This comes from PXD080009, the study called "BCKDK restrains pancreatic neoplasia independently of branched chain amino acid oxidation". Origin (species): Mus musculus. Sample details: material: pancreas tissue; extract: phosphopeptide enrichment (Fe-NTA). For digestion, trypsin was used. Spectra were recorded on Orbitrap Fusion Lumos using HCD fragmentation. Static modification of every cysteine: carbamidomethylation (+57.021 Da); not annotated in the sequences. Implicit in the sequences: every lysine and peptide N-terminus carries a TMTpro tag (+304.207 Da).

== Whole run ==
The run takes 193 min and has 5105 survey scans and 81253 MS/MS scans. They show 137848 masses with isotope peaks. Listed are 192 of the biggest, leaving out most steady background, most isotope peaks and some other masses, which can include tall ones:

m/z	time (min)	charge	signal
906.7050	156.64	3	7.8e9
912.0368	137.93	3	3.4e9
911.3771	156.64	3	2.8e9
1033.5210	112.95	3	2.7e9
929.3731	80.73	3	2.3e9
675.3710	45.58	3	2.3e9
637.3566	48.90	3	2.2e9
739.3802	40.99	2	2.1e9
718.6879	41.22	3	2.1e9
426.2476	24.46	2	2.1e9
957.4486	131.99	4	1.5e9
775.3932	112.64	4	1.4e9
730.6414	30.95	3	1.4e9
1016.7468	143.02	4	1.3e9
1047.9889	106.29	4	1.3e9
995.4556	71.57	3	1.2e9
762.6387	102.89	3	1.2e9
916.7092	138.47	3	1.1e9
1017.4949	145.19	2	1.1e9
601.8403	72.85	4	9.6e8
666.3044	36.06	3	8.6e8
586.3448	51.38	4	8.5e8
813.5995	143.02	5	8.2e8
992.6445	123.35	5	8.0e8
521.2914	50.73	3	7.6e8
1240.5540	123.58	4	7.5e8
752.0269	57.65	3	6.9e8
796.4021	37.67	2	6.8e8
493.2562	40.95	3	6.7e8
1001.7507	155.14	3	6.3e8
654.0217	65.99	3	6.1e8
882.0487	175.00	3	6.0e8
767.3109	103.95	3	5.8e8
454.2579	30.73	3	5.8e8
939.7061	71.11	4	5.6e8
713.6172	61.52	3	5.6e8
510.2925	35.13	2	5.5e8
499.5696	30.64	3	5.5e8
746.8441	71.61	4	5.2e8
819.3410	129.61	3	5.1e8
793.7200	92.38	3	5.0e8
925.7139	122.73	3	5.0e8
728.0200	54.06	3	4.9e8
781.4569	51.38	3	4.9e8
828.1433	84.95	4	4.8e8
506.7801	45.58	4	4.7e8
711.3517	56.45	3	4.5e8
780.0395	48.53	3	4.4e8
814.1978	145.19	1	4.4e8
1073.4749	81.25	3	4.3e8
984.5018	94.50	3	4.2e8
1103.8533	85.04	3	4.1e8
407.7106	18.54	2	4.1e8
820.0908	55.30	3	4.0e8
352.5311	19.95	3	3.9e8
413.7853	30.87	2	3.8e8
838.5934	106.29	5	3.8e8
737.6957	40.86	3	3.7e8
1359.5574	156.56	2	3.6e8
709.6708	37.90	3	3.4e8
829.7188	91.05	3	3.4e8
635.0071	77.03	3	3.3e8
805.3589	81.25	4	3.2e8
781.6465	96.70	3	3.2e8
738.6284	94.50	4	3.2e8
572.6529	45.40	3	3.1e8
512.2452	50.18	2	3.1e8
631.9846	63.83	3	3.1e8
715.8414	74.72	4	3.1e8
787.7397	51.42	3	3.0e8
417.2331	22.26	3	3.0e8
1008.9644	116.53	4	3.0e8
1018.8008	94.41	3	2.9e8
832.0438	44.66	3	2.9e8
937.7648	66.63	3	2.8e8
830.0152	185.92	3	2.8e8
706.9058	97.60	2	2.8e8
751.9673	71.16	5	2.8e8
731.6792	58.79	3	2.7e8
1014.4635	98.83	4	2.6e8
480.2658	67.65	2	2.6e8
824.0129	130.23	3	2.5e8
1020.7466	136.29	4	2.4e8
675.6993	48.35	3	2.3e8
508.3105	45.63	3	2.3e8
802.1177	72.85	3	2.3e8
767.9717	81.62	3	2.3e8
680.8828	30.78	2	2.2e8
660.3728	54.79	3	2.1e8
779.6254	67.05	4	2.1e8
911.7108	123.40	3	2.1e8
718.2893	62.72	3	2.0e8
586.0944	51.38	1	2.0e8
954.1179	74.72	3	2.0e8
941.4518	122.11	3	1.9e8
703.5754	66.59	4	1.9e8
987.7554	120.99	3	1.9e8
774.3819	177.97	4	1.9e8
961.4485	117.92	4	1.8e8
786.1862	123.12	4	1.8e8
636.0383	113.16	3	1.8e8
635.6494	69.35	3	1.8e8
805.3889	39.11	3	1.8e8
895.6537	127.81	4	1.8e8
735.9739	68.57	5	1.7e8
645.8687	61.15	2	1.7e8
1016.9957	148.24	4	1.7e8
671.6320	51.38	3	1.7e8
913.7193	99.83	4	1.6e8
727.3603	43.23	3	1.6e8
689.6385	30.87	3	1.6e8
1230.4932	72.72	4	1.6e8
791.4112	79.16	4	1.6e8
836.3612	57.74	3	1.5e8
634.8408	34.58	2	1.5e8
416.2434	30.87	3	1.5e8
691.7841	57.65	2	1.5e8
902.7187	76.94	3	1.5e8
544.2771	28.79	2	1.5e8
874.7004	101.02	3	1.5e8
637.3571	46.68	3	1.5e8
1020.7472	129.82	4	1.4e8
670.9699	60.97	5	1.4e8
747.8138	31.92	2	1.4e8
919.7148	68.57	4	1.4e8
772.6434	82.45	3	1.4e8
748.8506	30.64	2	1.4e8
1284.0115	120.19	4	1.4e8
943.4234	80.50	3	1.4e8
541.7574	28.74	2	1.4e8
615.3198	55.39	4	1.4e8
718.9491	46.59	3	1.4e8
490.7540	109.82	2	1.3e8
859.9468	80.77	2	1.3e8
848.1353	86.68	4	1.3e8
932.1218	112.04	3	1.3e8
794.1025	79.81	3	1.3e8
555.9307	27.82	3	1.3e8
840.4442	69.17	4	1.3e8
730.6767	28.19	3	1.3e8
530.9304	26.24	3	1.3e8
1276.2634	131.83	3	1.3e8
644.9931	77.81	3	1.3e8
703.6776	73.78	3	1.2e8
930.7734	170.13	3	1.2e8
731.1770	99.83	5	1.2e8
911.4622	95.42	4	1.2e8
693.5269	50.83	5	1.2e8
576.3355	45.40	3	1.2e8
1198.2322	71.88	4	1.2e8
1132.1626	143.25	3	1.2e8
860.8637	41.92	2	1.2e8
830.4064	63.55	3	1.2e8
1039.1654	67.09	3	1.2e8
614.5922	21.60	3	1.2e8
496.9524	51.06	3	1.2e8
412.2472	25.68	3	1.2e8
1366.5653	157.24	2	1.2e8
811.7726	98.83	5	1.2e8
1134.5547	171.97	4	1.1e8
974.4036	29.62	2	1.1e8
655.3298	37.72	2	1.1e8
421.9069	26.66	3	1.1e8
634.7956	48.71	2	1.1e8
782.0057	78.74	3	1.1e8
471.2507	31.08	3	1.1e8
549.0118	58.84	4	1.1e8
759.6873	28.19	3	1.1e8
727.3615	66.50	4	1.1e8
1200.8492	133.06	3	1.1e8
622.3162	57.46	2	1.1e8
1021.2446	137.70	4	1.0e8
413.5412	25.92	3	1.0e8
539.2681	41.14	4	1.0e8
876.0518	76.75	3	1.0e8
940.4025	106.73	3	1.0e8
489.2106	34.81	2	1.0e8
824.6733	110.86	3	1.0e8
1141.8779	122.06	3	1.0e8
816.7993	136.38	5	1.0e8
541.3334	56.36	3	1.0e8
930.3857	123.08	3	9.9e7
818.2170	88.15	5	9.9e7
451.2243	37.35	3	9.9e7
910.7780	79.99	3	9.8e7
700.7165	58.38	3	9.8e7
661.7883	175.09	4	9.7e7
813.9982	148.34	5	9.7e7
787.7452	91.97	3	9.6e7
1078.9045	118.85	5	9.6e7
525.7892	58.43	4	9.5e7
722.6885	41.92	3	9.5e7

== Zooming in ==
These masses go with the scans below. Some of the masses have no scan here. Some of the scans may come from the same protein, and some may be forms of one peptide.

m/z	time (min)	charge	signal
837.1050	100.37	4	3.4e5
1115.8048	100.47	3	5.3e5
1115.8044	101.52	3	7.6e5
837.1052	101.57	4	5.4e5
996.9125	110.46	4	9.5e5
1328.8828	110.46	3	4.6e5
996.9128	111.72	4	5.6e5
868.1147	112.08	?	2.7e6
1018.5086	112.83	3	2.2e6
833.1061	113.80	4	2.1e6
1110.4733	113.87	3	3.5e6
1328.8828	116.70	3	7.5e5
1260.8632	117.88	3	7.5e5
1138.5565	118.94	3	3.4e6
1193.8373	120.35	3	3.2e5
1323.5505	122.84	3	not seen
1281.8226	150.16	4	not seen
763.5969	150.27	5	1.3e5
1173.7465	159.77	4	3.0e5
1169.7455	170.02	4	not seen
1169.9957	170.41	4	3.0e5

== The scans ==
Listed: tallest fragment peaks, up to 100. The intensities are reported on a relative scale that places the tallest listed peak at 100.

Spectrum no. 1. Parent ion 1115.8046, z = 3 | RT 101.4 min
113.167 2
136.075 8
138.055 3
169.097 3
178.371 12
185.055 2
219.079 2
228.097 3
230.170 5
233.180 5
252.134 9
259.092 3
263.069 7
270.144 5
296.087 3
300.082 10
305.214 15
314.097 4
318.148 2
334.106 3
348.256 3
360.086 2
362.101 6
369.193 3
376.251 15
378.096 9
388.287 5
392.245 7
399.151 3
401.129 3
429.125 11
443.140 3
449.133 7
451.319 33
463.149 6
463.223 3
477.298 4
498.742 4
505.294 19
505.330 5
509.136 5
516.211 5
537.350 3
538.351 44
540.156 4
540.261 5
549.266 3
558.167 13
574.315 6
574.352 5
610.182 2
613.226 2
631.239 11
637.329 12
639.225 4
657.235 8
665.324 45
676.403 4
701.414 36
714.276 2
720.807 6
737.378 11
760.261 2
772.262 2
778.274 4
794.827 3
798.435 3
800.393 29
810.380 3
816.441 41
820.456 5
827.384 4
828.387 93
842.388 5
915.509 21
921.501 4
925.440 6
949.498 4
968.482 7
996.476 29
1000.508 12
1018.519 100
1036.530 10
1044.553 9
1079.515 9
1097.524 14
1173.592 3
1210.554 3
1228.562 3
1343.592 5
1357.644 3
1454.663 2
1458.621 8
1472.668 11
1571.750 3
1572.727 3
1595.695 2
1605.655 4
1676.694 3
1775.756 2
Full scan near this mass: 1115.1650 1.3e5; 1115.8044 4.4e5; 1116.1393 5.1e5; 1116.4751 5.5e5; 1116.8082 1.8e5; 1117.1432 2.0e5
Best hit: AECYPATMDDM[+15.9949]AVDS[+79.9663]DEEVDYSK (confidence 0.99)
From: Protein Red (Ik, Q9Z1M8)
Ion assignments: 828.387 -> b4+, 665.324 -> b3+, 538.351 -> y2+, 816.441 -> y4+, 701.414 -> y3+, 451.319 -> y1+, 800.393 -> a4+, 996.476 -> b6+, 915.509 -> y5+, 505.294 -> b2+, 376.251 -> b1+, 305.214 -> intact tag, 1097.524 -> b7+, 637.329 -> a3+, 631.239 -> int(PATMDD), 1472.668 -> y10-H3PO4+, 252.134 -> int(PAT-H2O), 1079.515 -> b7-H2O+, 378.096 -> int(DDM[+15.9949]), 1044.553 -> y6+, 136.075 -> Imm-Y, 1458.621 -> b10+, 449.133 -> int(DDM[+15.9949]A), 968.482 -> a6+, 263.069 -> int(DM[+15.9949]), 925.440 -> b5+, 362.101 -> int(MDD), 463.149 -> int(TMDD), 270.144 -> int(PAT), 1343.592 -> b9+, 516.211 -> int(PATMD), 509.136 -> int(MDDM[+15.9949]), 1605.655 -> b11+, 477.298 -> a2+, 1228.562 -> b8+, 169.097 -> int(PA), 348.256 -> a1+, 1676.694 -> b12+, 798.435 -> y4-H2O+, 1210.554 -> b8-H2O+, 259.092 -> int(EE), 1173.592 -> y7+, 810.380 -> b4-H2O+, 1357.644 -> y9-H3PO4+, 1571.750 -> y11-H3PO4+, 334.106 -> int(DM[+15.9949]A), 318.148 -> int(M[+15.9949]AV), 1775.756 -> b13+, 219.079 -> int(M[+15.9949]A)

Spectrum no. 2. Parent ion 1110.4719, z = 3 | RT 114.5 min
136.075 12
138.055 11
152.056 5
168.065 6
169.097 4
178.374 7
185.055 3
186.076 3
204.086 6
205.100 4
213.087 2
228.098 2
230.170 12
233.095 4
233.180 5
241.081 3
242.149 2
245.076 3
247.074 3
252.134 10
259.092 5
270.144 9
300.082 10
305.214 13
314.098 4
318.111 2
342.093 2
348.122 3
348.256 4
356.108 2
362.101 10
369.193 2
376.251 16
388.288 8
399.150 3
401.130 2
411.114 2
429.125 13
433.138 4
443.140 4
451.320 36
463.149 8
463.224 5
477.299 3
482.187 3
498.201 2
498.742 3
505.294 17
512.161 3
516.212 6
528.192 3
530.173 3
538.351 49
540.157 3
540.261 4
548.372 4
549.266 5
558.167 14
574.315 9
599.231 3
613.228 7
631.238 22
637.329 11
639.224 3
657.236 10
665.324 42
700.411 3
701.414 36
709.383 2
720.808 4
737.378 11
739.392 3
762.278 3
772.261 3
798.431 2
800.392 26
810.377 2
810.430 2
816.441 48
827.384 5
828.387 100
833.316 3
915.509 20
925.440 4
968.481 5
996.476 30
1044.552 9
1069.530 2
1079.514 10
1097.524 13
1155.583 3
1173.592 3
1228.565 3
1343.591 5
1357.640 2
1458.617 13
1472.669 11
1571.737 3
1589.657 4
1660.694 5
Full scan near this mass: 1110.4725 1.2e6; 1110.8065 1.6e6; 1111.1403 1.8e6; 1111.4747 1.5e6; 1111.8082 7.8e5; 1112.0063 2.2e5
Relative to scan 1, the neutral mass is about 16.00 Da lighter. The peaks in common include scan 1's b10+, y1+, y2+, y3+, y4+, y5+, y6+ and y7+. Shifted by that mass: scan 1's b11+ to 1589.657, b12+ to 1660.694.
Best hit: AECYPATMDDMAVDS[+79.9663]DEEVDYSK (confidence 0.99)
From: Protein Red (Ik, Q9Z1M8)
Ion assignments: 828.387 -> b4+, 538.351 -> y2+, 816.441 -> y4+, 665.324 -> b3+, 701.414 -> y3+, 451.320 -> y1+, 996.476 -> b6+, 800.392 -> a4+, 631.238 -> int(PATMDD), 915.509 -> y5+, 505.294 -> b2+, 376.251 -> b1+, 1097.524 -> b7+, 1458.617 -> b10+, 305.214 -> intact tag, 136.075 -> Imm-Y, 1472.669 -> y10-H3PO4+, 637.329 -> a3+, 252.134 -> int(PAT-H2O), 362.101 -> int(MDD), 1079.514 -> b7-H2O+, 270.144 -> int(PAT), 1044.552 -> y6+, 463.149 -> int(TMDD), 516.212 -> int(PATMD), 968.481 -> a6+, 1660.694 -> b12+, 1343.591 -> b9+, 259.092 -> int(EE), 348.256 -> a1+, 233.095 -> int(TM), 925.440 -> b5+, 169.097 -> int(PA), 205.100 -> int(TM-CO), 433.138 -> int(DDMA), 1589.657 -> b11+, 247.074 -> int(MD), 241.081 -> int(EE-H2O), 1228.565 -> b8+, 1173.592 -> y7+, 1571.737 -> y11-H3PO4+, 348.122 -> int(TMD), 245.076 -> int(DE), 1155.583 -> y7-H2O+, 477.299 -> a2+, 1357.640 -> y9-H3PO4+, 798.431 -> y4-H2O+, 810.377 -> b4-H2O+, 318.111 -> int(DMA), 1069.530 -> a7+

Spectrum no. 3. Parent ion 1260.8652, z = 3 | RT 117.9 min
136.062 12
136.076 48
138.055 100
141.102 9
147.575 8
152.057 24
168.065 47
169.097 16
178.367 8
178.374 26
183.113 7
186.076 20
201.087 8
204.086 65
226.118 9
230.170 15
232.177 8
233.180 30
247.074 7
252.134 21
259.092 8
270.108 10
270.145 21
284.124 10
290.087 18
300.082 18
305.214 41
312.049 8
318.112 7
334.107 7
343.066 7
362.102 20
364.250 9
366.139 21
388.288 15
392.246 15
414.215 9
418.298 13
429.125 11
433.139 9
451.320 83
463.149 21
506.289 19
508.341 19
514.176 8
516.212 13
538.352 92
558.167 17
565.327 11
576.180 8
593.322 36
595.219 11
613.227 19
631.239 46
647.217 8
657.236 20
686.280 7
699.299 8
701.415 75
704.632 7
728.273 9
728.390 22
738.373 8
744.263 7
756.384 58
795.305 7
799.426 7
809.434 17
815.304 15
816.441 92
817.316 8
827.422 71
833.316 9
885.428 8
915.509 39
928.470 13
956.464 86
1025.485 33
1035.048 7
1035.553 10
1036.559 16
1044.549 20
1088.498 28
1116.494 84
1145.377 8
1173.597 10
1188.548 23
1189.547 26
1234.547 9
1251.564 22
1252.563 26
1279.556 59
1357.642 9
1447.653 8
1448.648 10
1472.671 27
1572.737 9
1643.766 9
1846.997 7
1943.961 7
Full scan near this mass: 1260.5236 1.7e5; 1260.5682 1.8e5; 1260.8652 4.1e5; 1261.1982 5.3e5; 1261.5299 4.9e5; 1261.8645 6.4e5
Against scan 2, this peptide measures about 451.18 Da heavier. Shared peaks include that scan's y1+, y2+, y3+, y4+, y5+, y6+ and y7+. Shifted by that mass: scan 2's b1+ to 827.422 (b5+ here), b2+ to 956.464 (b6+ here), b3+ to 1116.494 (b7+ here), b4+ to 1279.556 (b8+ here), b6+ to 1447.653 (b10+ here).
Best hit: SNSYAECYPATMDDMAVDS[+79.9663]DEEVDYSK (confidence 0.95)
From: Protein Red (Ik, Q9Z1M8)
Ion assignments: 538.352 -> y2+, 816.441 -> y4+, 956.464 -> b6+, 1116.494 -> b7+, 451.320 -> y1+, 701.415 -> y3+, 827.422 -> b5+, 1279.556 -> b8+, 756.384 -> b4+, 136.076 -> Imm-Y, 631.239 -> int(PATMDD), 305.214 -> intact tag, 915.509 -> y5+, 593.322 -> b3+, 1088.498 -> a7+, 1472.671 -> y10-H3PO4+, 1252.563 -> a8+ isotope, 1251.564 -> a8+, 728.390 -> a4+, 463.149 -> int(TMDD), 270.145 -> int(PAT), 252.134 -> int(PAT-H2O), 1044.549 -> y6+, 362.102 -> int(MDD), 506.289 -> b2+, 169.097 -> int(PA), 392.246 -> b1+, 928.470 -> a6+, 516.212 -> int(PATMD), 565.327 -> a3+, 1173.597 -> y7+, 1448.648 -> b10+ isotope, 364.250 -> a1+, 1357.642 -> y9-H3PO4+, 141.102 -> int(PA-CO), 433.139 -> int(DDMA), 259.092 -> int(EE), 1447.653 -> b10+, 738.373 -> b4-H2O+, 201.087 -> int(AE), 799.426 -> a5+, 247.074 -> int(MD), 318.112 -> int(DMA)

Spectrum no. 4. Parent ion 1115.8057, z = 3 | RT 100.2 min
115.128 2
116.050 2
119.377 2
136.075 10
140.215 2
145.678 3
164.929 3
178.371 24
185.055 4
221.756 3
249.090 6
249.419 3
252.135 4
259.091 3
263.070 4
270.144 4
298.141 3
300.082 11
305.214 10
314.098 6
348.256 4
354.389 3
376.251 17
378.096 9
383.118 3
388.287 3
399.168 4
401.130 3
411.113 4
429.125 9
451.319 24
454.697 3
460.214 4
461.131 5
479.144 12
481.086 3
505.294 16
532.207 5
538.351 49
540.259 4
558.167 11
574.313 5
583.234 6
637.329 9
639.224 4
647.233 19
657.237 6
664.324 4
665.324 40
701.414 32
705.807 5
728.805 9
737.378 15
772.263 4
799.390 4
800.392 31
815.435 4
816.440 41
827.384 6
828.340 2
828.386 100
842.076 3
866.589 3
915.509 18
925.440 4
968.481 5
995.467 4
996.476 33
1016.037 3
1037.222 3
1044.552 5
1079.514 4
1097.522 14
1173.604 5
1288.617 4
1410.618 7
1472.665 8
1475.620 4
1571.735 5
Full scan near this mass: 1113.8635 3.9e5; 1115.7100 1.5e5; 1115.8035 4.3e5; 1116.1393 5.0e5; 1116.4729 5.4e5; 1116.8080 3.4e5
The same precursor as scan 1. The peaks in common include that scan's b7+, y1+, y2+, y3+, y4+, y5+, y6+ and y7+.
Best hit: AECYPATMDDM[+15.9949]AVDS[+79.9663]DEEVDYSK (confidence 0.60); or AECYPATM[+15.9949]DDMAVDS[+79.9663]DEEVDYSK (confidence 0.35)
From: Protein Red (Ik, Q9Z1M8)
Ion assignments for the leading candidate: 828.386 -> b4+, 538.351 -> y2+, 816.440 -> y4+, 665.324 -> b3+, 996.476 -> b6+, 701.414 -> y3+, 800.392 -> a4+, 451.319 -> y1+, 915.509 -> y5+, 376.251 -> b1+, 505.294 -> b2+, 1097.522 -> b7+, 136.075 -> Imm-Y, 305.214 -> intact tag, 378.096 -> int(DDM[+15.9949]), 637.329 -> a3+, 1472.665 -> y10-H3PO4+, 968.481 -> a6+, 1044.552 -> y6+, 1571.735 -> y11-H3PO4+, 1173.604 -> y7+, 1079.514 -> b7-H2O+, 270.144 -> int(PAT), 1288.617 -> y8+, 348.256 -> a1+, 252.135 -> int(PAT-H2O), 263.070 -> int(DM[+15.9949]), 925.440 -> b5+, 259.091 -> int(EE)

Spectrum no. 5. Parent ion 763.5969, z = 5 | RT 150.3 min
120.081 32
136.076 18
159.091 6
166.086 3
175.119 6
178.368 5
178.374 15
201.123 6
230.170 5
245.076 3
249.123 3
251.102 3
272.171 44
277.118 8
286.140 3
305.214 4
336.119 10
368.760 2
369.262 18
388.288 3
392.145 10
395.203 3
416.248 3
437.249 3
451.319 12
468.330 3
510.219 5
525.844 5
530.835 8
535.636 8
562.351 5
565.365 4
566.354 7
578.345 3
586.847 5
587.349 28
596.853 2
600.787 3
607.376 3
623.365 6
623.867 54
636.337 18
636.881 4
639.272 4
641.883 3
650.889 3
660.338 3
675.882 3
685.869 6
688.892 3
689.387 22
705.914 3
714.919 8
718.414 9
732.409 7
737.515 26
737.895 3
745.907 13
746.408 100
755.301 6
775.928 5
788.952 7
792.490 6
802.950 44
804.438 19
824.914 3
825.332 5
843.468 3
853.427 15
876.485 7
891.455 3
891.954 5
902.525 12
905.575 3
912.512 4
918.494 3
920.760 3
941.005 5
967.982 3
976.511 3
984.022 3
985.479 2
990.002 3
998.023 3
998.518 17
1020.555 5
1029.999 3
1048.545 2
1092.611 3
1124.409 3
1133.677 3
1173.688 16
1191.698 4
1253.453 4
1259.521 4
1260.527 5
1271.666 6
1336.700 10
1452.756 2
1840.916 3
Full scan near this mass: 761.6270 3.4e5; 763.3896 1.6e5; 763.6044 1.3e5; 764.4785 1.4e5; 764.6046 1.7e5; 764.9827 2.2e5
Best hit: KPPEADMNIFEDIGDYVPSTTKT[+79.9663]PR (confidence 0.75); or KPPEADMNIFEDIGDYVPS[+79.9663]TTKTPR (confidence 0.10); or KPPEADMNIFEDIGDYVPST[+79.9663]TKTPR (confidence 0.05); or KPPEADMNIFEDIGDYVPSTT[+79.9663]KTPR (confidence 0.05)
From: Protein Red (Ik, Q9Z1M8)
Ion assignments for the leading candidate: 746.408 -> b8++, 623.867 -> b6++, 802.950 -> b9++, 272.171 -> y2+, 120.081 -> Imm-F, 587.349 -> y8-H3PO4++, 737.515 -> b1+, 689.387 -> b7++, 804.438 -> y12-H3PO4++, 369.262 -> b1++, 136.076 -> Imm-Y, 636.337 -> y8++, 998.518 -> b12++, 1173.688 -> y8-H3PO4+, 853.427 -> y12++, 392.145 -> int(FED), 336.119 -> int(GDY), 718.414 -> y10-H3PO4++, 530.835 -> b4++, 277.118 -> int(FE), 876.485 -> b10++, 566.354 -> b5++, 175.119 -> y1+, 1271.666 -> y8+, 685.869 -> y9++, 775.928 -> y11-H3PO4++, 510.219 -> int(PPEAD), 941.005 -> b11++, 636.881 -> y9-H3PO4++, 305.214 -> intact tag, 286.140 -> int(DIG), 249.123 -> int(FE-CO), 737.895 -> b8-NH3++, 245.076 -> int(ED), 918.494 -> y14-H3PO4++, 824.914 -> y11++, 990.002 -> b12-NH3++

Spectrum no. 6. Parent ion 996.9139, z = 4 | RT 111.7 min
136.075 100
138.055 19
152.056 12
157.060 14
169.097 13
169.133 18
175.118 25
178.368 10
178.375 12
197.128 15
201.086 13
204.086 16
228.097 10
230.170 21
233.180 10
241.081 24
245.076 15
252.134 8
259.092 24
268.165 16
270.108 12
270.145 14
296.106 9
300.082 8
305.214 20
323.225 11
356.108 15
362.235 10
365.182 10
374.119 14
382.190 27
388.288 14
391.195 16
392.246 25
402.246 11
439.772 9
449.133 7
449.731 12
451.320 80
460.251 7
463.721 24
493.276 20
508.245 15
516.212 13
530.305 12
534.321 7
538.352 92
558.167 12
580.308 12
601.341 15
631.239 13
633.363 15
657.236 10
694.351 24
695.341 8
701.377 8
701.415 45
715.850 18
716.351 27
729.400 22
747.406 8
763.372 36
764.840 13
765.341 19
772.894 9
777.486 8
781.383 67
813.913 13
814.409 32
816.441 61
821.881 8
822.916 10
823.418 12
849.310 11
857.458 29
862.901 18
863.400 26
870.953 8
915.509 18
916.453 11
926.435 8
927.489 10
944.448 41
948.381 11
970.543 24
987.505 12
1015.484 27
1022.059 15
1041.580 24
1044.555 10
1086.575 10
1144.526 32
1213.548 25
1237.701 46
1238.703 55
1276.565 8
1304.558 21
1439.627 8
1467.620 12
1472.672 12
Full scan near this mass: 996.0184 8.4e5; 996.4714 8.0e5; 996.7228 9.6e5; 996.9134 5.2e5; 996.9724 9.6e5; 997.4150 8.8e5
Compared with scan 1, this peptide measures about 639.23 Da heavier. Shared peaks include that scan's y1+, y2+, y3+, y4+, y5+ and y6+. Shifted by that mass: that scan's b1+ to 1015.484 (b7+ here), b2+ to 1144.526 (b8+ here), b3+ to 1304.558 (b9+ here), b4+ to 1467.620 (b10+ here).
Best hit: GMSNSYAECYPATM[+15.9949]DDMAVDS[+79.9663]DEEVDYSK (confidence 0.70); or GMSNSYAECYPAT[+79.9663]MDDM[+15.9949]AVDSDEEVDYSK (confidence 0.10); or GMSNSYAECYPAT[+79.9663]M[+15.9949]DDMAVDSDEEVDYSK (confidence 0.10)
From: Protein Red (Ik, Q9Z1M8)
Ion assignments for the leading candidate: 136.075 -> Imm-Y, 538.352 -> y2+, 451.320 -> y1+, 781.383 -> b5+, 816.441 -> y4+, 701.415 -> y3+, 944.448 -> b6+, 763.372 -> b5-H2O+, 1144.526 -> b8+, 1015.484 -> b7+, 694.351 -> b4+, 1304.558 -> b9+, 305.214 -> intact tag, 493.276 -> b2+, 915.509 -> y5+, 356.108 -> int(DEE-H2O), 270.145 -> int(PAT), 374.119 -> int(DEE), 1467.620 -> b10+, 1472.672 -> y10-H3PO4+, 580.308 -> b3+, 916.453 -> a6+, 1044.555 -> y6+, 362.235 -> b1+, 926.435 -> b6-H2O+, 1439.627 -> a10+, 252.134 -> int(PAT-H2O), 1276.565 -> a9+

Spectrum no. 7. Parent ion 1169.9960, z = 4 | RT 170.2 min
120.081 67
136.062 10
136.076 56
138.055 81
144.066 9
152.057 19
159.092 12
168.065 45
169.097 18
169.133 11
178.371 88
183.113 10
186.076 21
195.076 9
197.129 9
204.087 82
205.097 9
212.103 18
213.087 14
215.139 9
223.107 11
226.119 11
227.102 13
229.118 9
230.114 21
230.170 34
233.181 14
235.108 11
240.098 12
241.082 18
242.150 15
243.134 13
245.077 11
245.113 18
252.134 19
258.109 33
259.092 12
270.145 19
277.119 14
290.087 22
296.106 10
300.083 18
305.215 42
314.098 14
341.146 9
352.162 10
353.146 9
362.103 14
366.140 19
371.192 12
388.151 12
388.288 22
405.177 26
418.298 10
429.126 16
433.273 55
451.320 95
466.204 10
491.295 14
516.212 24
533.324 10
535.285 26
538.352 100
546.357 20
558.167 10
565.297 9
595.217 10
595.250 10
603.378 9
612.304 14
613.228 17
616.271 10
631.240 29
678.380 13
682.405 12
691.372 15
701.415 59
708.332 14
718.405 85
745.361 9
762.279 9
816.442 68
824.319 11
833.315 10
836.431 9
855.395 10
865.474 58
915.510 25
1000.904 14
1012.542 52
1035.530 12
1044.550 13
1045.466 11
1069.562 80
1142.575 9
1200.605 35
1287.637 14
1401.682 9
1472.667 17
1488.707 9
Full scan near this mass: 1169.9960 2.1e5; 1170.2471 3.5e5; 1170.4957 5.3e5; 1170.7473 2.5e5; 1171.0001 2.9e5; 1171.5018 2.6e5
Best hit: QLGDFFGMSNSYAECYPATMDDMAVDS[+79.9663]DEEVDYSK picked at isotope +1 (confidence 0.85); or QLGDFFGMSNSYAECYPAT[+79.9663]MDDMAVDSDEEVDYSK picked at isotope +1 (confidence 0.05)
From: Protein Red (Ik, Q9Z1M8)
Ion assignments for the leading candidate: 538.352 -> y2+, 451.320 -> y1+, 718.405 -> b4+, 1069.562 -> b7+, 816.442 -> y4+, 120.081 -> Imm-F, 701.415 -> y3+, 865.474 -> b5+, 136.076 -> Imm-Y, 433.273 -> b1+, 1012.542 -> b6+, 305.215 -> intact tag, 1200.605 -> b8+, 631.240 -> int(PATMDD), 915.510 -> y5+, 516.212 -> int(PATMD), 546.357 -> b2+, 252.134 -> int(PAT-H2O), 270.145 -> int(PAT), 1472.667 -> y10-H3PO4+, 1287.637 -> b9+, 362.103 -> int(MDD), 1044.550 -> y6+, 1401.682 -> b10+, 603.378 -> b3+, 1488.707 -> b11+

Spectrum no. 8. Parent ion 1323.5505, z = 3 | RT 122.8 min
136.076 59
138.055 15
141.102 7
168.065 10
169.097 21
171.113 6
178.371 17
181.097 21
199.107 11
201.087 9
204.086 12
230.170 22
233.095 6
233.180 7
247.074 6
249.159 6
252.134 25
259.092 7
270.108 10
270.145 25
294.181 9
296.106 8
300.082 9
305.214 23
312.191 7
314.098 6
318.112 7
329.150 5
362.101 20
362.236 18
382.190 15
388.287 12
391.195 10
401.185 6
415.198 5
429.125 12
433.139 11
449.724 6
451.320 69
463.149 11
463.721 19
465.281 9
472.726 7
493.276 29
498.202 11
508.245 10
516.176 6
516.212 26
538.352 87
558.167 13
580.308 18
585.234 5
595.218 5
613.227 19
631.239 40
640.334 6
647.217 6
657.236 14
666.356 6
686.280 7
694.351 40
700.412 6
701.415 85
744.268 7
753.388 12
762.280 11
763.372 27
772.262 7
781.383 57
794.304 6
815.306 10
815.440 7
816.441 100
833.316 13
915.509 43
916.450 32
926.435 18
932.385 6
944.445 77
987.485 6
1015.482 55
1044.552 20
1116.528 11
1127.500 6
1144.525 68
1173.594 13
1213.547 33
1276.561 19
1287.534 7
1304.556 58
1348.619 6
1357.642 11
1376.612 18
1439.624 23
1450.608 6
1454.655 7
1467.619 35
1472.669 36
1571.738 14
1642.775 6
Relative to scan 3, the neutral mass is about 188.06 Da heavier. The peaks in common include that scan's y1+, y2+, y3+, y4+, y5+, y6+ and y7+. Shifted by that mass: scan 3's b1+ to 580.308 (b3+ here), b2+ to 694.351 (b4+ here), b3+ to 781.383 (b5+ here), b4+ to 944.445 (b6+ here), b5+ to 1015.482 (b7+ here).
Best hit: GMSNSYAECYPATMDDMAVDS[+79.9663]DEEVDYSK (confidence 0.99)
From: Protein Red (Ik, Q9Z1M8)
Ion assignments: 816.441 -> y4+, 538.352 -> y2+, 701.415 -> y3+, 944.445 -> b6+, 451.320 -> y1+, 1144.525 -> b8+, 136.076 -> Imm-Y, 1304.556 -> b9+, 781.383 -> b5+, 1015.482 -> b7+, 915.509 -> y5+, 631.239 -> int(PATMDD), 694.351 -> b4+, 1472.669 -> y10-H3PO4+, 1467.619 -> b10+, 916.450 -> a6+, 493.276 -> b2+, 763.372 -> b5-H2O+, 516.212 -> int(PATMD), 270.145 -> int(PAT), 252.134 -> int(PAT-H2O), 1439.624 -> a10+, 305.214 -> intact tag, 169.097 -> int(PA), 362.101 -> int(MDD), 1044.552 -> y6+, 1276.561 -> a9+, 362.236 -> b1+, 580.308 -> b3+, 926.435 -> b6-H2O+, 1571.738 -> y11-H3PO4+, 1173.594 -> y7+, 753.388 -> a5+, 1357.642 -> y9-H3PO4+, 433.139 -> int(DDMA), 1116.528 -> a8+, 463.149 -> int(TMDD), 465.281 -> a2+, 201.087 -> int(AE), 141.102 -> int(PA-CO), 259.092 -> int(EE), 1287.534 -> b9-NH3+, 318.112 -> int(DMA), 247.074 -> int(MD), 171.113 -> int(AV), 401.185 -> int(PATM), 1642.775 -> y12-H3PO4+, 666.356 -> a4+, 987.485 -> a7+, 1127.500 -> b8-NH3+, 233.095 -> int(TM)

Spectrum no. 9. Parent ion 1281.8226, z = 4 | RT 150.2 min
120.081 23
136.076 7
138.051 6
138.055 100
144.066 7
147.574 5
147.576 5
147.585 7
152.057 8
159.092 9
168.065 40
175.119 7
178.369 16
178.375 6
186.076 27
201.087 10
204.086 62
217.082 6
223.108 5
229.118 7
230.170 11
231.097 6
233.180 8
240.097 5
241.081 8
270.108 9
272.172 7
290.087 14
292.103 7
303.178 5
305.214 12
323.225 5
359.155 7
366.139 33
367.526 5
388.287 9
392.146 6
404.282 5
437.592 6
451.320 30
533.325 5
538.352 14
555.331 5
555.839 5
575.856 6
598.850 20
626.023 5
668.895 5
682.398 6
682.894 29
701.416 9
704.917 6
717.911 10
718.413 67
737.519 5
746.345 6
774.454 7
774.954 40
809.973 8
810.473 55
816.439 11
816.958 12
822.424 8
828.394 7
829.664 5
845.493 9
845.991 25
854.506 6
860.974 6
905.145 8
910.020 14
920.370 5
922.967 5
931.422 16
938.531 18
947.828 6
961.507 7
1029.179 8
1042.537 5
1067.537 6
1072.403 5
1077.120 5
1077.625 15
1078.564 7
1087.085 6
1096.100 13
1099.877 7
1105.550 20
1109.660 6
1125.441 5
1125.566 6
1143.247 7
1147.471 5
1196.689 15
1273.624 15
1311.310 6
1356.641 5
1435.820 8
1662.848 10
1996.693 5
Best hit: KQLGDFFGMSNSYAECYPATM[+15.9949]DDMAVDS[+79.9663]DEEVDYSK (confidence 0.20); or KQLGDFFGMSNSYAECY[+79.9663]PATMDDM[+15.9949]AVDSDEEVDYSK (confidence 0.10); or KQLGDFFGMSNSYAECY[+79.9663]PATM[+15.9949]DDMAVDSDEEVDYSK (confidence 0.10); or KQLGDFFGMSNSYAECYPAT[+79.9663]M[+15.9949]DDMAVDSDEEVDYSK (confidence 0.05)
From: Protein Red (Ik, Q9Z1M8), if the peptide is right
Ion assignments for the leading candidate: 451.320 -> y1+, 120.081 -> Imm-F, 538.352 -> y2+, 816.958 -> b9++, 305.214 -> intact tag, 816.439 -> y4+, 701.416 -> y3+, 136.076 -> Imm-Y, 575.856 -> b5++, 737.519 -> b1+, 1042.537 -> b13++

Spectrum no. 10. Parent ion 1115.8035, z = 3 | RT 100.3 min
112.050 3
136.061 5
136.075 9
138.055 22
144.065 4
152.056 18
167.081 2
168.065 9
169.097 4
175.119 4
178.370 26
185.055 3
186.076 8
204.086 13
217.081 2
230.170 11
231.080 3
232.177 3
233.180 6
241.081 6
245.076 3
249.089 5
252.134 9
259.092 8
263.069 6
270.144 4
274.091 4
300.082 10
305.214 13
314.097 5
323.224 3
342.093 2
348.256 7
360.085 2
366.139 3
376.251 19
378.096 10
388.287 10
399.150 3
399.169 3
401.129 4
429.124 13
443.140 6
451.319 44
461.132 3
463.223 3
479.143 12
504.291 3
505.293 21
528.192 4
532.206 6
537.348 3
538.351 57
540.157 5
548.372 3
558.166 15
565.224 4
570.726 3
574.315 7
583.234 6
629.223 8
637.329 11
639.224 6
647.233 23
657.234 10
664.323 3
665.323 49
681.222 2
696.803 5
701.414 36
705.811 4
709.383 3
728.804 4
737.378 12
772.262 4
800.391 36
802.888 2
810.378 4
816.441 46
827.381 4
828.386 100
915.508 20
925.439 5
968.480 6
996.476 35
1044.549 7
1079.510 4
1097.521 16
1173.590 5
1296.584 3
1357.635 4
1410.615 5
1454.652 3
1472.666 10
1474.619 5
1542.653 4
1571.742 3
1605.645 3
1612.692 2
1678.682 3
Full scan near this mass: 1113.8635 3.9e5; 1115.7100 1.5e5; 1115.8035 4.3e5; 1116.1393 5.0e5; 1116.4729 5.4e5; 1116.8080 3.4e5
Same precursor as scan 1. A modification may sit on another residue here, which would move the fragments between the two sites. Recurring here: that scan's b11+, y1+, y2+, y3+, y4+, y5+, y6+ and y7+.
Best hit: AECYPATM[+15.9949]DDMAVDS[+79.9663]DEEVDYSK (confidence 0.90); or AECYPATMDDM[+15.9949]AVDS[+79.9663]DEEVDYSK (confidence 0.10)
From: Protein Red (Ik, Q9Z1M8)
Ion assignments for the leading candidate: 828.386 -> b4+, 538.351 -> y2+, 665.323 -> b3+, 816.441 -> y4+, 451.319 -> y1+, 701.414 -> y3+, 800.391 -> a4+, 996.476 -> b6+, 647.233 -> int(PATM[+15.9949]DD), 505.293 -> b2+, 915.508 -> y5+, 376.251 -> b1+, 1097.521 -> b7+, 305.214 -> intact tag, 479.143 -> int(TM[+15.9949]DD), 637.329 -> a3+, 378.096 -> int(M[+15.9949]DD), 1472.666 -> y10-H3PO4+, 252.134 -> int(PAT-H2O), 136.075 -> Imm-Y, 259.092 -> int(EE), 1044.549 -> y6+, 348.256 -> a1+, 263.069 -> int(M[+15.9949]D), 241.081 -> int(EE-H2O), 532.206 -> int(PATM[+15.9949]D), 968.480 -> a6+, 1410.615 -> b10-CH4SO+, 1173.590 -> y7+, 249.089 -> int(TM[+15.9949]), 1474.619 -> b10+, 925.439 -> b5+, 1079.510 -> b7-H2O+, 169.097 -> int(PA), 270.144 -> int(PAT), 810.378 -> b4-H2O+, 1357.635 -> y9-H3PO4+, 245.076 -> int(DE), 231.080 -> int(TM[+15.9949]-H2O), 1605.645 -> b11+, 1571.742 -> y11-H3PO4+, 217.081 -> int(DE-CO), 1612.692 -> b12-CH4SO+

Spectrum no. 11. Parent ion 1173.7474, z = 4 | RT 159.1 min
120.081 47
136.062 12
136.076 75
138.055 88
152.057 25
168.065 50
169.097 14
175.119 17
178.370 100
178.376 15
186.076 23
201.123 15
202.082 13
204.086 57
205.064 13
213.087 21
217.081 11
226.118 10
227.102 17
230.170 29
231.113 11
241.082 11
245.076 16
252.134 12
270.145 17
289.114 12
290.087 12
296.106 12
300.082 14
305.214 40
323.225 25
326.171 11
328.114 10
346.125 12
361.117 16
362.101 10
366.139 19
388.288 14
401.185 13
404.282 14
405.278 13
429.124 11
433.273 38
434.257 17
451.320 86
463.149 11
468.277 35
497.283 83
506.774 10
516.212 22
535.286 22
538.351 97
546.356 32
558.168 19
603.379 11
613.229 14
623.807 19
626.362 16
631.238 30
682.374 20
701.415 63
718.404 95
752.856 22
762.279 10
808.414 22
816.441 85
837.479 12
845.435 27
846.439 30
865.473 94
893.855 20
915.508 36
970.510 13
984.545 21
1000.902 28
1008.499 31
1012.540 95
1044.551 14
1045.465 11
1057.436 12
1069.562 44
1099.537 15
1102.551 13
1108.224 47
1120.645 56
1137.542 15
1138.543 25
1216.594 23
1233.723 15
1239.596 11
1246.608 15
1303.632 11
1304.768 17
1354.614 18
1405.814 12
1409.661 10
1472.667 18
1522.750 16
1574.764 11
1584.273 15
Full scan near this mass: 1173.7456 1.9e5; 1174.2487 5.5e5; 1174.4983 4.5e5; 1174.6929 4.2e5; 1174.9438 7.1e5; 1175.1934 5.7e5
Compared with scan 1, this peptide measures about 1346.57 Da heavier. Shared peaks include scan 1's y1+, y2+, y3+, y4+, y5+ and y6+.
Best hit: QLGDFFGM[+15.9949]SNSYAECYPATMDDMAVDS[+79.9663]DEEVDYSK (confidence 0.75)
From: Protein Red (Ik, Q9Z1M8), if the peptide is right
Ion assignments: 538.351 -> y2+, 718.404 -> b4+, 1012.540 -> b6+, 865.473 -> b5+, 451.320 -> y1+, 816.441 -> y4+, 136.076 -> Imm-Y, 701.415 -> y3+, 120.081 -> Imm-F, 1069.562 -> b7+, 305.214 -> intact tag, 433.273 -> b1+, 915.508 -> y5+, 546.356 -> b2+, 631.238 -> int(PATMDD), 1216.594 -> b8+, 516.212 -> int(PATMD), 984.545 -> a6+, 1472.667 -> y10-H3PO4+, 270.145 -> int(PAT), 361.117 -> int(AEC), 1044.551 -> y6+, 401.185 -> int(PATM), 405.278 -> a1+, 837.479 -> a5+, 289.114 -> int(SNS), 252.134 -> int(PAT-H2O), 603.379 -> b3+, 1303.632 -> b9+, 463.149 -> int(TMDD), 362.101 -> int(MDD)
Looks chimeric with: VYDYYETDEFTVEEYSAPFSDGSEQGNA, 3+, precursor 1172.84. Ions: 682.374 -> b3+, 845.435 -> b4+, 1008.499 -> b5+, 1137.542 -> b6+

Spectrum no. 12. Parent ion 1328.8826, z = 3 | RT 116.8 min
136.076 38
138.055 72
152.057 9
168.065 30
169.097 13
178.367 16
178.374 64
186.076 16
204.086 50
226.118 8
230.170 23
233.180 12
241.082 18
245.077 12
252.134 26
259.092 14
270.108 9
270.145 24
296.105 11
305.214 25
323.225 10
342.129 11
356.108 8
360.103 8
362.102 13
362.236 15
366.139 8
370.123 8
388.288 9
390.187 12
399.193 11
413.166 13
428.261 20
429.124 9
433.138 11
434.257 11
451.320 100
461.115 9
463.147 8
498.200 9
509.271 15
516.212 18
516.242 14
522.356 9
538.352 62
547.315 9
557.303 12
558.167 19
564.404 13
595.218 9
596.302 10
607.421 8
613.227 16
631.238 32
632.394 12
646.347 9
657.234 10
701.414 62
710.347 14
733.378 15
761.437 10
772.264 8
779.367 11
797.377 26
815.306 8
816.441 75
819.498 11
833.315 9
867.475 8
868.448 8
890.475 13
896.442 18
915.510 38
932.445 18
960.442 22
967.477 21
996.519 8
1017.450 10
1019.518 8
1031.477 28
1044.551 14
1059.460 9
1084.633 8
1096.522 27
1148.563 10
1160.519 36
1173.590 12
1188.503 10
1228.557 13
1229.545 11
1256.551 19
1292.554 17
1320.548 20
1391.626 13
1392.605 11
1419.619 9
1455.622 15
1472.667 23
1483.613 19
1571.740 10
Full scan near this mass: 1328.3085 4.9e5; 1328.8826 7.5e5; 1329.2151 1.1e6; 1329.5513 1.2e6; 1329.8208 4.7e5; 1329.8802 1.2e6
Against scan 8, the neutral mass is about 16.00 Da heavier. Shared peaks include scan 8's b1+, y1+, y2+, y3+, y4+, y5+, y6+ and y7+. Moved by the same mass: that scan's b2+ to 509.271, b3+ to 596.302, b4+ to 710.347, b5+ to 797.377, b6+ to 960.442.
Best hit: GM[+15.9949]SNSYAECYPATMDDMAVDS[+79.9663]DEEVDYSK (confidence 0.99)
From: Protein Red (Ik, Q9Z1M8)
Ion assignments: 451.320 -> y1+, 816.441 -> y4+, 538.352 -> y2+, 701.414 -> y3+, 136.076 -> Imm-Y, 915.510 -> y5+, 1160.519 -> b8+, 631.238 -> int(PATMDD), 1031.477 -> b7+, 1096.522 -> b8-CH4SO+, 797.377 -> b5+, 252.134 -> int(PAT-H2O), 305.214 -> intact tag, 270.145 -> int(PAT), 1472.667 -> y10-H3PO4+, 960.442 -> b6+, 967.477 -> b7-CH4SO+, 1320.548 -> b9+, 1256.551 -> b9-CH4SO+, 1483.613 -> b10+, 516.212 -> int(PATMD), 932.445 -> a6+, 896.442 -> b6-CH4SO+, 1292.554 -> a9+, 733.378 -> b5-CH4SO+, 509.271 -> b2+, 362.236 -> b1+, 1455.622 -> y9+, 1044.551 -> y6+, 710.347 -> b4+, 362.102 -> int(MDD), 1173.590 -> y7+, 779.367 -> b5-H2O+, 433.138 -> int(DDMA), 596.302 -> b3+, 1571.740 -> y11-H3PO4+, 1419.619 -> b10-CH4SO+, 646.347 -> b4-CH4SO+, 463.147 -> int(TMDD)

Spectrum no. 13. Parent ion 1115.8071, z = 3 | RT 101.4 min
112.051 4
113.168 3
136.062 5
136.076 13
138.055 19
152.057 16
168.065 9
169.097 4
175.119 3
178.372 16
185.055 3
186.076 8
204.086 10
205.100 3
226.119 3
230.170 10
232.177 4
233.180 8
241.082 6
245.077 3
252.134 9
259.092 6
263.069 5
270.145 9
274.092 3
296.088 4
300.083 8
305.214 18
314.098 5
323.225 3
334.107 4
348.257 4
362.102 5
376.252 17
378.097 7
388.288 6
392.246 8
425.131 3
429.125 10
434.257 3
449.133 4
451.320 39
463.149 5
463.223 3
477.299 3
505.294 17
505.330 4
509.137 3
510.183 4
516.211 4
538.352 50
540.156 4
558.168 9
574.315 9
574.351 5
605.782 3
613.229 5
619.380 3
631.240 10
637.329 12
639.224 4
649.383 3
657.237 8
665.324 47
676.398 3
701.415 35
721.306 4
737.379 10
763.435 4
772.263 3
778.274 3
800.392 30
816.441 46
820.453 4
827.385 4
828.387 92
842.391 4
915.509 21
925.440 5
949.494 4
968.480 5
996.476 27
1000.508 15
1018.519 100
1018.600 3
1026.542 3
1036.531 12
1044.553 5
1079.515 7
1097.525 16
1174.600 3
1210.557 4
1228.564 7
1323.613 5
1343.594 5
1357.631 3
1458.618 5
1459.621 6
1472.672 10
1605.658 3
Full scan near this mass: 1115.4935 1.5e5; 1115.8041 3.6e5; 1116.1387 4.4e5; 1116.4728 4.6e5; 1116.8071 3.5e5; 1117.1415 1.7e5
Same precursor as scan 1 and at about the same time. Shared peaks include that scan's b10+, b11+, y1+, y2+, y3+, y4+, y5+ and y6+.
Best hit: AECYPATMDDM[+15.9949]AVDS[+79.9663]DEEVDYSK (confidence 0.99)
From: Protein Red (Ik, Q9Z1M8)
Ion assignments: 828.387 -> b4+, 538.352 -> y2+, 665.324 -> b3+, 816.441 -> y4+, 451.320 -> y1+, 701.415 -> y3+, 800.392 -> a4+, 996.476 -> b6+, 915.509 -> y5+, 305.214 -> intact tag, 505.294 -> b2+, 376.252 -> b1+, 1097.525 -> b7+, 136.076 -> Imm-Y, 637.329 -> a3+, 631.240 -> int(PATMDD), 1472.672 -> y10-H3PO4+, 252.134 -> int(PAT-H2O), 270.145 -> int(PAT), 378.097 -> int(DDM[+15.9949]), 1079.515 -> b7-H2O+, 1228.564 -> b8+, 1459.621 -> b10+ isotope, 259.092 -> int(EE), 241.082 -> int(EE-H2O), 263.069 -> int(DM[+15.9949]), 968.480 -> a6+, 1044.553 -> y6+, 362.102 -> int(MDD), 463.149 -> int(TMDD), 925.440 -> b5+, 1343.594 -> b9+, 1458.618 -> b10+, 348.257 -> a1+, 516.211 -> int(PATMD), 449.133 -> int(DDM[+15.9949]A), 1210.557 -> b8-H2O+, 169.097 -> int(PA), 334.107 -> int(DM[+15.9949]A), 245.077 -> int(DE), 509.137 -> int(MDDM[+15.9949]), 1026.542 -> y6-H2O+, 477.299 -> a2+, 1357.631 -> y9-H3PO4+, 1605.658 -> b11+

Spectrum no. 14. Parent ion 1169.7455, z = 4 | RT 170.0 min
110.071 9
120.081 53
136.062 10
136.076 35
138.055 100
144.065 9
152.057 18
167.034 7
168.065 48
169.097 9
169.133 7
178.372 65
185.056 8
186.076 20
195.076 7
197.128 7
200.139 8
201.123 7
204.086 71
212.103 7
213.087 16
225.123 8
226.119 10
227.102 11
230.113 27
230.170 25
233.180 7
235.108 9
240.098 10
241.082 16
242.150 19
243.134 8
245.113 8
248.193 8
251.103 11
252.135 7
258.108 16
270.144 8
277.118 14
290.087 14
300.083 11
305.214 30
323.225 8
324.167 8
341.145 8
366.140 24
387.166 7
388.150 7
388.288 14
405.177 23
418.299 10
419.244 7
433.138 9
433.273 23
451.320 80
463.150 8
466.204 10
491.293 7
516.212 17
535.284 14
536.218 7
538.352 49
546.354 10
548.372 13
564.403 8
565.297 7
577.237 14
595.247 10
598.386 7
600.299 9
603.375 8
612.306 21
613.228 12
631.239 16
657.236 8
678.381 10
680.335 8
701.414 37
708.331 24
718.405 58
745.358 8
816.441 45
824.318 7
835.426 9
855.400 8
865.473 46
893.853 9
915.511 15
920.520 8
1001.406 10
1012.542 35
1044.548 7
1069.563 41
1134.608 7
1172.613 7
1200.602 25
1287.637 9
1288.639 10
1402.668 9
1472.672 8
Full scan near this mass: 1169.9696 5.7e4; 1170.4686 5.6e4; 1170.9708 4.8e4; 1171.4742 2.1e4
Best hit: QLGDFFGMSNSYAECYPATMDDMAVDS[+79.9663]DEEVDYSK (confidence 0.45); or QLGDFFGMSNS[+79.9663]YAECYPATMDDMAVDSDEEVDYSK (confidence 0.30); or QLGDFFGMSNSY[+79.9663]AECYPATMDDMAVDSDEEVDYSK (confidence 0.10); or QLGDFFGMSNSYAECY[+79.9663]PATMDDMAVDSDEEVDYSK (confidence 0.05)
From: Protein Red (Ik, Q9Z1M8)
Ion assignments for the leading candidate: 451.320 -> y1+, 718.405 -> b4+, 120.081 -> Imm-F, 538.352 -> y2+, 865.473 -> b5+, 816.441 -> y4+, 1069.563 -> b7+, 701.414 -> y3+, 136.076 -> Imm-Y, 1012.542 -> b6+, 305.214 -> intact tag, 1200.602 -> b8+, 433.273 -> b1+, 516.212 -> int(PATMD), 631.239 -> int(PATMDD), 915.511 -> y5+, 546.354 -> b2+, 1288.639 -> b9+ isotope, 1287.637 -> b9+, 433.138 -> int(DDMA), 270.144 -> int(PAT), 463.150 -> int(TMDD), 1472.672 -> y10-H3PO4+, 603.375 -> b3+, 252.135 -> int(PAT-H2O), 1044.548 -> y6+, 1172.613 -> a8+

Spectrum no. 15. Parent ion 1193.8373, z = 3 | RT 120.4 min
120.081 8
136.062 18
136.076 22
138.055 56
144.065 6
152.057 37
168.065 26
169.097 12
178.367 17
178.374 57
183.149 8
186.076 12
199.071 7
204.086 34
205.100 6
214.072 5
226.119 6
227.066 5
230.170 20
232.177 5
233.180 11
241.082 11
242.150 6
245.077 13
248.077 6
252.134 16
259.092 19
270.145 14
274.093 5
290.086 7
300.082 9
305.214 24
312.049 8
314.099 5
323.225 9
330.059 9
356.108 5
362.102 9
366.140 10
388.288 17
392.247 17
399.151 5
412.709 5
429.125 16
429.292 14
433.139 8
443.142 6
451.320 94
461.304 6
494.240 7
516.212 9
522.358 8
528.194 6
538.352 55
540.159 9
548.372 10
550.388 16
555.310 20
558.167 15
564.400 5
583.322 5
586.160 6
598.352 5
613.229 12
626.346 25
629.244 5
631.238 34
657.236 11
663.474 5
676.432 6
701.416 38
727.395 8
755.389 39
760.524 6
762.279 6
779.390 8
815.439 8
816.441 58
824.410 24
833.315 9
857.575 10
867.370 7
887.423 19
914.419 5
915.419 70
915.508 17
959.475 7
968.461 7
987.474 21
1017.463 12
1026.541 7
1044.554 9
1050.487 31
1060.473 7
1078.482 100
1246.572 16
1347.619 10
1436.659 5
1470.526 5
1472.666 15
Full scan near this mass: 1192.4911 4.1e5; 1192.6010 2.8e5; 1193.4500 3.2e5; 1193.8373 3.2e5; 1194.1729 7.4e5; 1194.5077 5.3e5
Against scan 3, this peptide measures about 201.08 Da lighter. Recurring here: that scan's b1+, y1+, y2+, y3+, y4+, y5+ and y6+. Moved by the same mass: scan 3's b4+ to 555.310 (b2+ here), b5+ to 626.346 (b3+ here), b6+ to 755.389 (b4+ here), b7+ to 915.419 (b5+ here), b8+ to 1078.482 (b6+ here).
Best hit: SYAECYPATMDDMAVDS[+79.9663]DEEVDYSK (confidence 0.98)
From: Protein Red (Ik, Q9Z1M8)
Ion assignments: 1078.482 -> b6+, 451.320 -> y1+, 915.419 -> b5+, 816.441 -> y4+, 538.352 -> y2+, 755.389 -> b4+, 701.416 -> y3+, 631.238 -> int(PATMDD), 1050.487 -> a6+, 626.346 -> b3+, 305.214 -> intact tag, 136.076 -> Imm-Y, 555.310 -> b2+, 887.423 -> a5+, 915.508 -> y5+, 392.247 -> b1+, 1246.572 -> b8+, 252.134 -> int(PAT-H2O), 1472.666 -> y10-H3PO4+, 270.145 -> int(PAT), 1347.619 -> b9+, 362.102 -> int(MDD), 1044.554 -> y6+, 516.212 -> int(PATMD), 727.395 -> a4+, 433.139 -> int(DDMA), 1060.473 -> b6-H2O+, 1026.541 -> y6-H2O+, 598.352 -> a3+

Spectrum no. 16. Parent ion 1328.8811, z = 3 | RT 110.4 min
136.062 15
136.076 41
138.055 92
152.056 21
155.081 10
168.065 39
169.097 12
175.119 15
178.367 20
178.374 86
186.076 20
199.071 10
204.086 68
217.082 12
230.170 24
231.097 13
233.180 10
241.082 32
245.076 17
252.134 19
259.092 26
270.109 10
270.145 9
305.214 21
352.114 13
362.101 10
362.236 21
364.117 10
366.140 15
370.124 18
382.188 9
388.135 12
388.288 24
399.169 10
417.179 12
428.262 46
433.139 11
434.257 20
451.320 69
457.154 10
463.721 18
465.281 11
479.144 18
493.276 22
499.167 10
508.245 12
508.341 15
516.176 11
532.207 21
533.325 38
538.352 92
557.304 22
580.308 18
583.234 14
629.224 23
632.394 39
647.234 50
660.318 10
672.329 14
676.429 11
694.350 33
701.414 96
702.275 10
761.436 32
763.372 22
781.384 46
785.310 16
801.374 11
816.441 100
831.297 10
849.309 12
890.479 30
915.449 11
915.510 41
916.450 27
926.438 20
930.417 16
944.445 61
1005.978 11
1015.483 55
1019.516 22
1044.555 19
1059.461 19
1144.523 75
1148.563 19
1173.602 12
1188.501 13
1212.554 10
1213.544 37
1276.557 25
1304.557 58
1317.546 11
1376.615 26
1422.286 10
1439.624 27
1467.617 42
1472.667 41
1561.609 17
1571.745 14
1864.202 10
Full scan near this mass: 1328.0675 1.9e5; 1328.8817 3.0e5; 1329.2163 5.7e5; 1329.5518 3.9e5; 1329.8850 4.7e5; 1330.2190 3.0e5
The same precursor as scan 12, but 6 min earlier. A modification may sit on another residue here, which would move the fragments between the two sites. Shared peaks include that scan's b1+, y1+, y2+, y3+, y4+, y5+, y6+ and y7+.
Best hit: GMSNSYAECYPATM[+15.9949]DDMAVDS[+79.9663]DEEVDYSK (confidence 0.98)
From: Protein Red (Ik, Q9Z1M8)
Ion assignments: 816.441 -> y4+, 701.414 -> y3+, 538.352 -> y2+, 1144.523 -> b8+, 451.320 -> y1+, 944.445 -> b6+, 1304.557 -> b9+, 1015.483 -> b7+, 647.234 -> int(PATM[+15.9949]DD), 781.384 -> b5+, 1467.617 -> b10+, 915.510 -> y5+, 136.076 -> Imm-Y, 1472.667 -> y10-H3PO4+, 694.350 -> b4+, 1439.624 -> a10+, 916.450 -> a6+, 1276.557 -> a9+, 763.372 -> b5-H2O+, 493.276 -> b2+, 532.207 -> int(PATM[+15.9949]D), 362.236 -> b1+, 305.214 -> intact tag, 926.438 -> b6-H2O+, 252.134 -> int(PAT-H2O), 1044.555 -> y6+, 479.144 -> int(TM[+15.9949]DD), 580.308 -> b3+, 1571.745 -> y11-H3PO4+, 417.179 -> int(PATM[+15.9949]), 1173.602 -> y7+, 465.281 -> a2+, 433.139 -> int(DDMA), 364.117 -> int(TM[+15.9949]D), 362.101 -> int(DDM), 270.145 -> int(PAT)

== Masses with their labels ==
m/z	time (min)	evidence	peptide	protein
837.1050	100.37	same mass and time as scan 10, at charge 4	AECYPATM[+15.9949]DDMAVDS[+79.9663]DEEVDYSK (site uncertain)	Ik
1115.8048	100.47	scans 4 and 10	AECYPATM[+15.9949]DDMAVDS[+79.9663]DEEVDYSK (site uncertain)	Ik
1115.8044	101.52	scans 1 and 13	AECYPATMDDM[+15.9949]AVDS[+79.9663]DEEVDYSK	Ik
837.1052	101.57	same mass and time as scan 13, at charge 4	AECYPATMDDM[+15.9949]AVDS[+79.9663]DEEVDYSK	Ik
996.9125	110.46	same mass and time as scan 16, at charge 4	GMSNSYAECYPATM[+15.9949]DDMAVDS[+79.9663]DEEVDYSK	Ik
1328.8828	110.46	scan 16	GMSNSYAECYPATM[+15.9949]DDMAVDS[+79.9663]DEEVDYSK	Ik
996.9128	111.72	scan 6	GMSNSYAECYPATM[+15.9949]DDMAVDS[+79.9663]DEEVDYSK (site uncertain)	Ik
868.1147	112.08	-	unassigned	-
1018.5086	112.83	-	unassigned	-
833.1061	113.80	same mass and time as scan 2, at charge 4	AECYPATMDDMAVDS[+79.9663]DEEVDYSK	Ik
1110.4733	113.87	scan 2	AECYPATMDDMAVDS[+79.9663]DEEVDYSK	Ik
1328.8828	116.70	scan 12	GM[+15.9949]SNSYAECYPATMDDMAVDS[+79.9663]DEEVDYSK	Ik
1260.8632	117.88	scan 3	SNSYAECYPATMDDMAVDS[+79.9663]DEEVDYSK	Ik
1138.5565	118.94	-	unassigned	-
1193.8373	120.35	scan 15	SYAECYPATMDDMAVDS[+79.9663]DEEVDYSK	Ik
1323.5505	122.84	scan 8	GMSNSYAECYPATMDDMAVDS[+79.9663]DEEVDYSK	Ik
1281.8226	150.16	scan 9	KQLGDFFGMSNSYAECYPATM[+15.9949]DDMAVDS[+79.9663]DEEVDYSK (only a guess)	Ik, if the peptide is right
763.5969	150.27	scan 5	KPPEADMNIFEDIGDYVPSTTKT[+79.9663]PR (site uncertain)	Ik
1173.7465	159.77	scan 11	QLGDFFGM[+15.9949]SNSYAECYPATMDDMAVDS[+79.9663]DEEVDYSK (uncertain)	Ik, if the peptide is right
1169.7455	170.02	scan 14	QLGDFFGMSNSYAECYPATMDDMAVDS[+79.9663]DEEVDYSK (site uncertain)	Ik
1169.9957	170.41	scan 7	QLGDFFGMSNSYAECYPATMDDMAVDS[+79.9663]DEEVDYSK picked at isotope +1 (site uncertain)	Ik

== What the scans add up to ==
- Scans 1, 2, 3, 4, 5, 6, 7, 8, 10, 12, 13, 14, 15 and 16: 6 peptides of Protein Red (Ik, Q9Z1M8). These scans cover residues 310-334 and 434-468 of its 557 residues. Scans 9 and 11 may belong here too.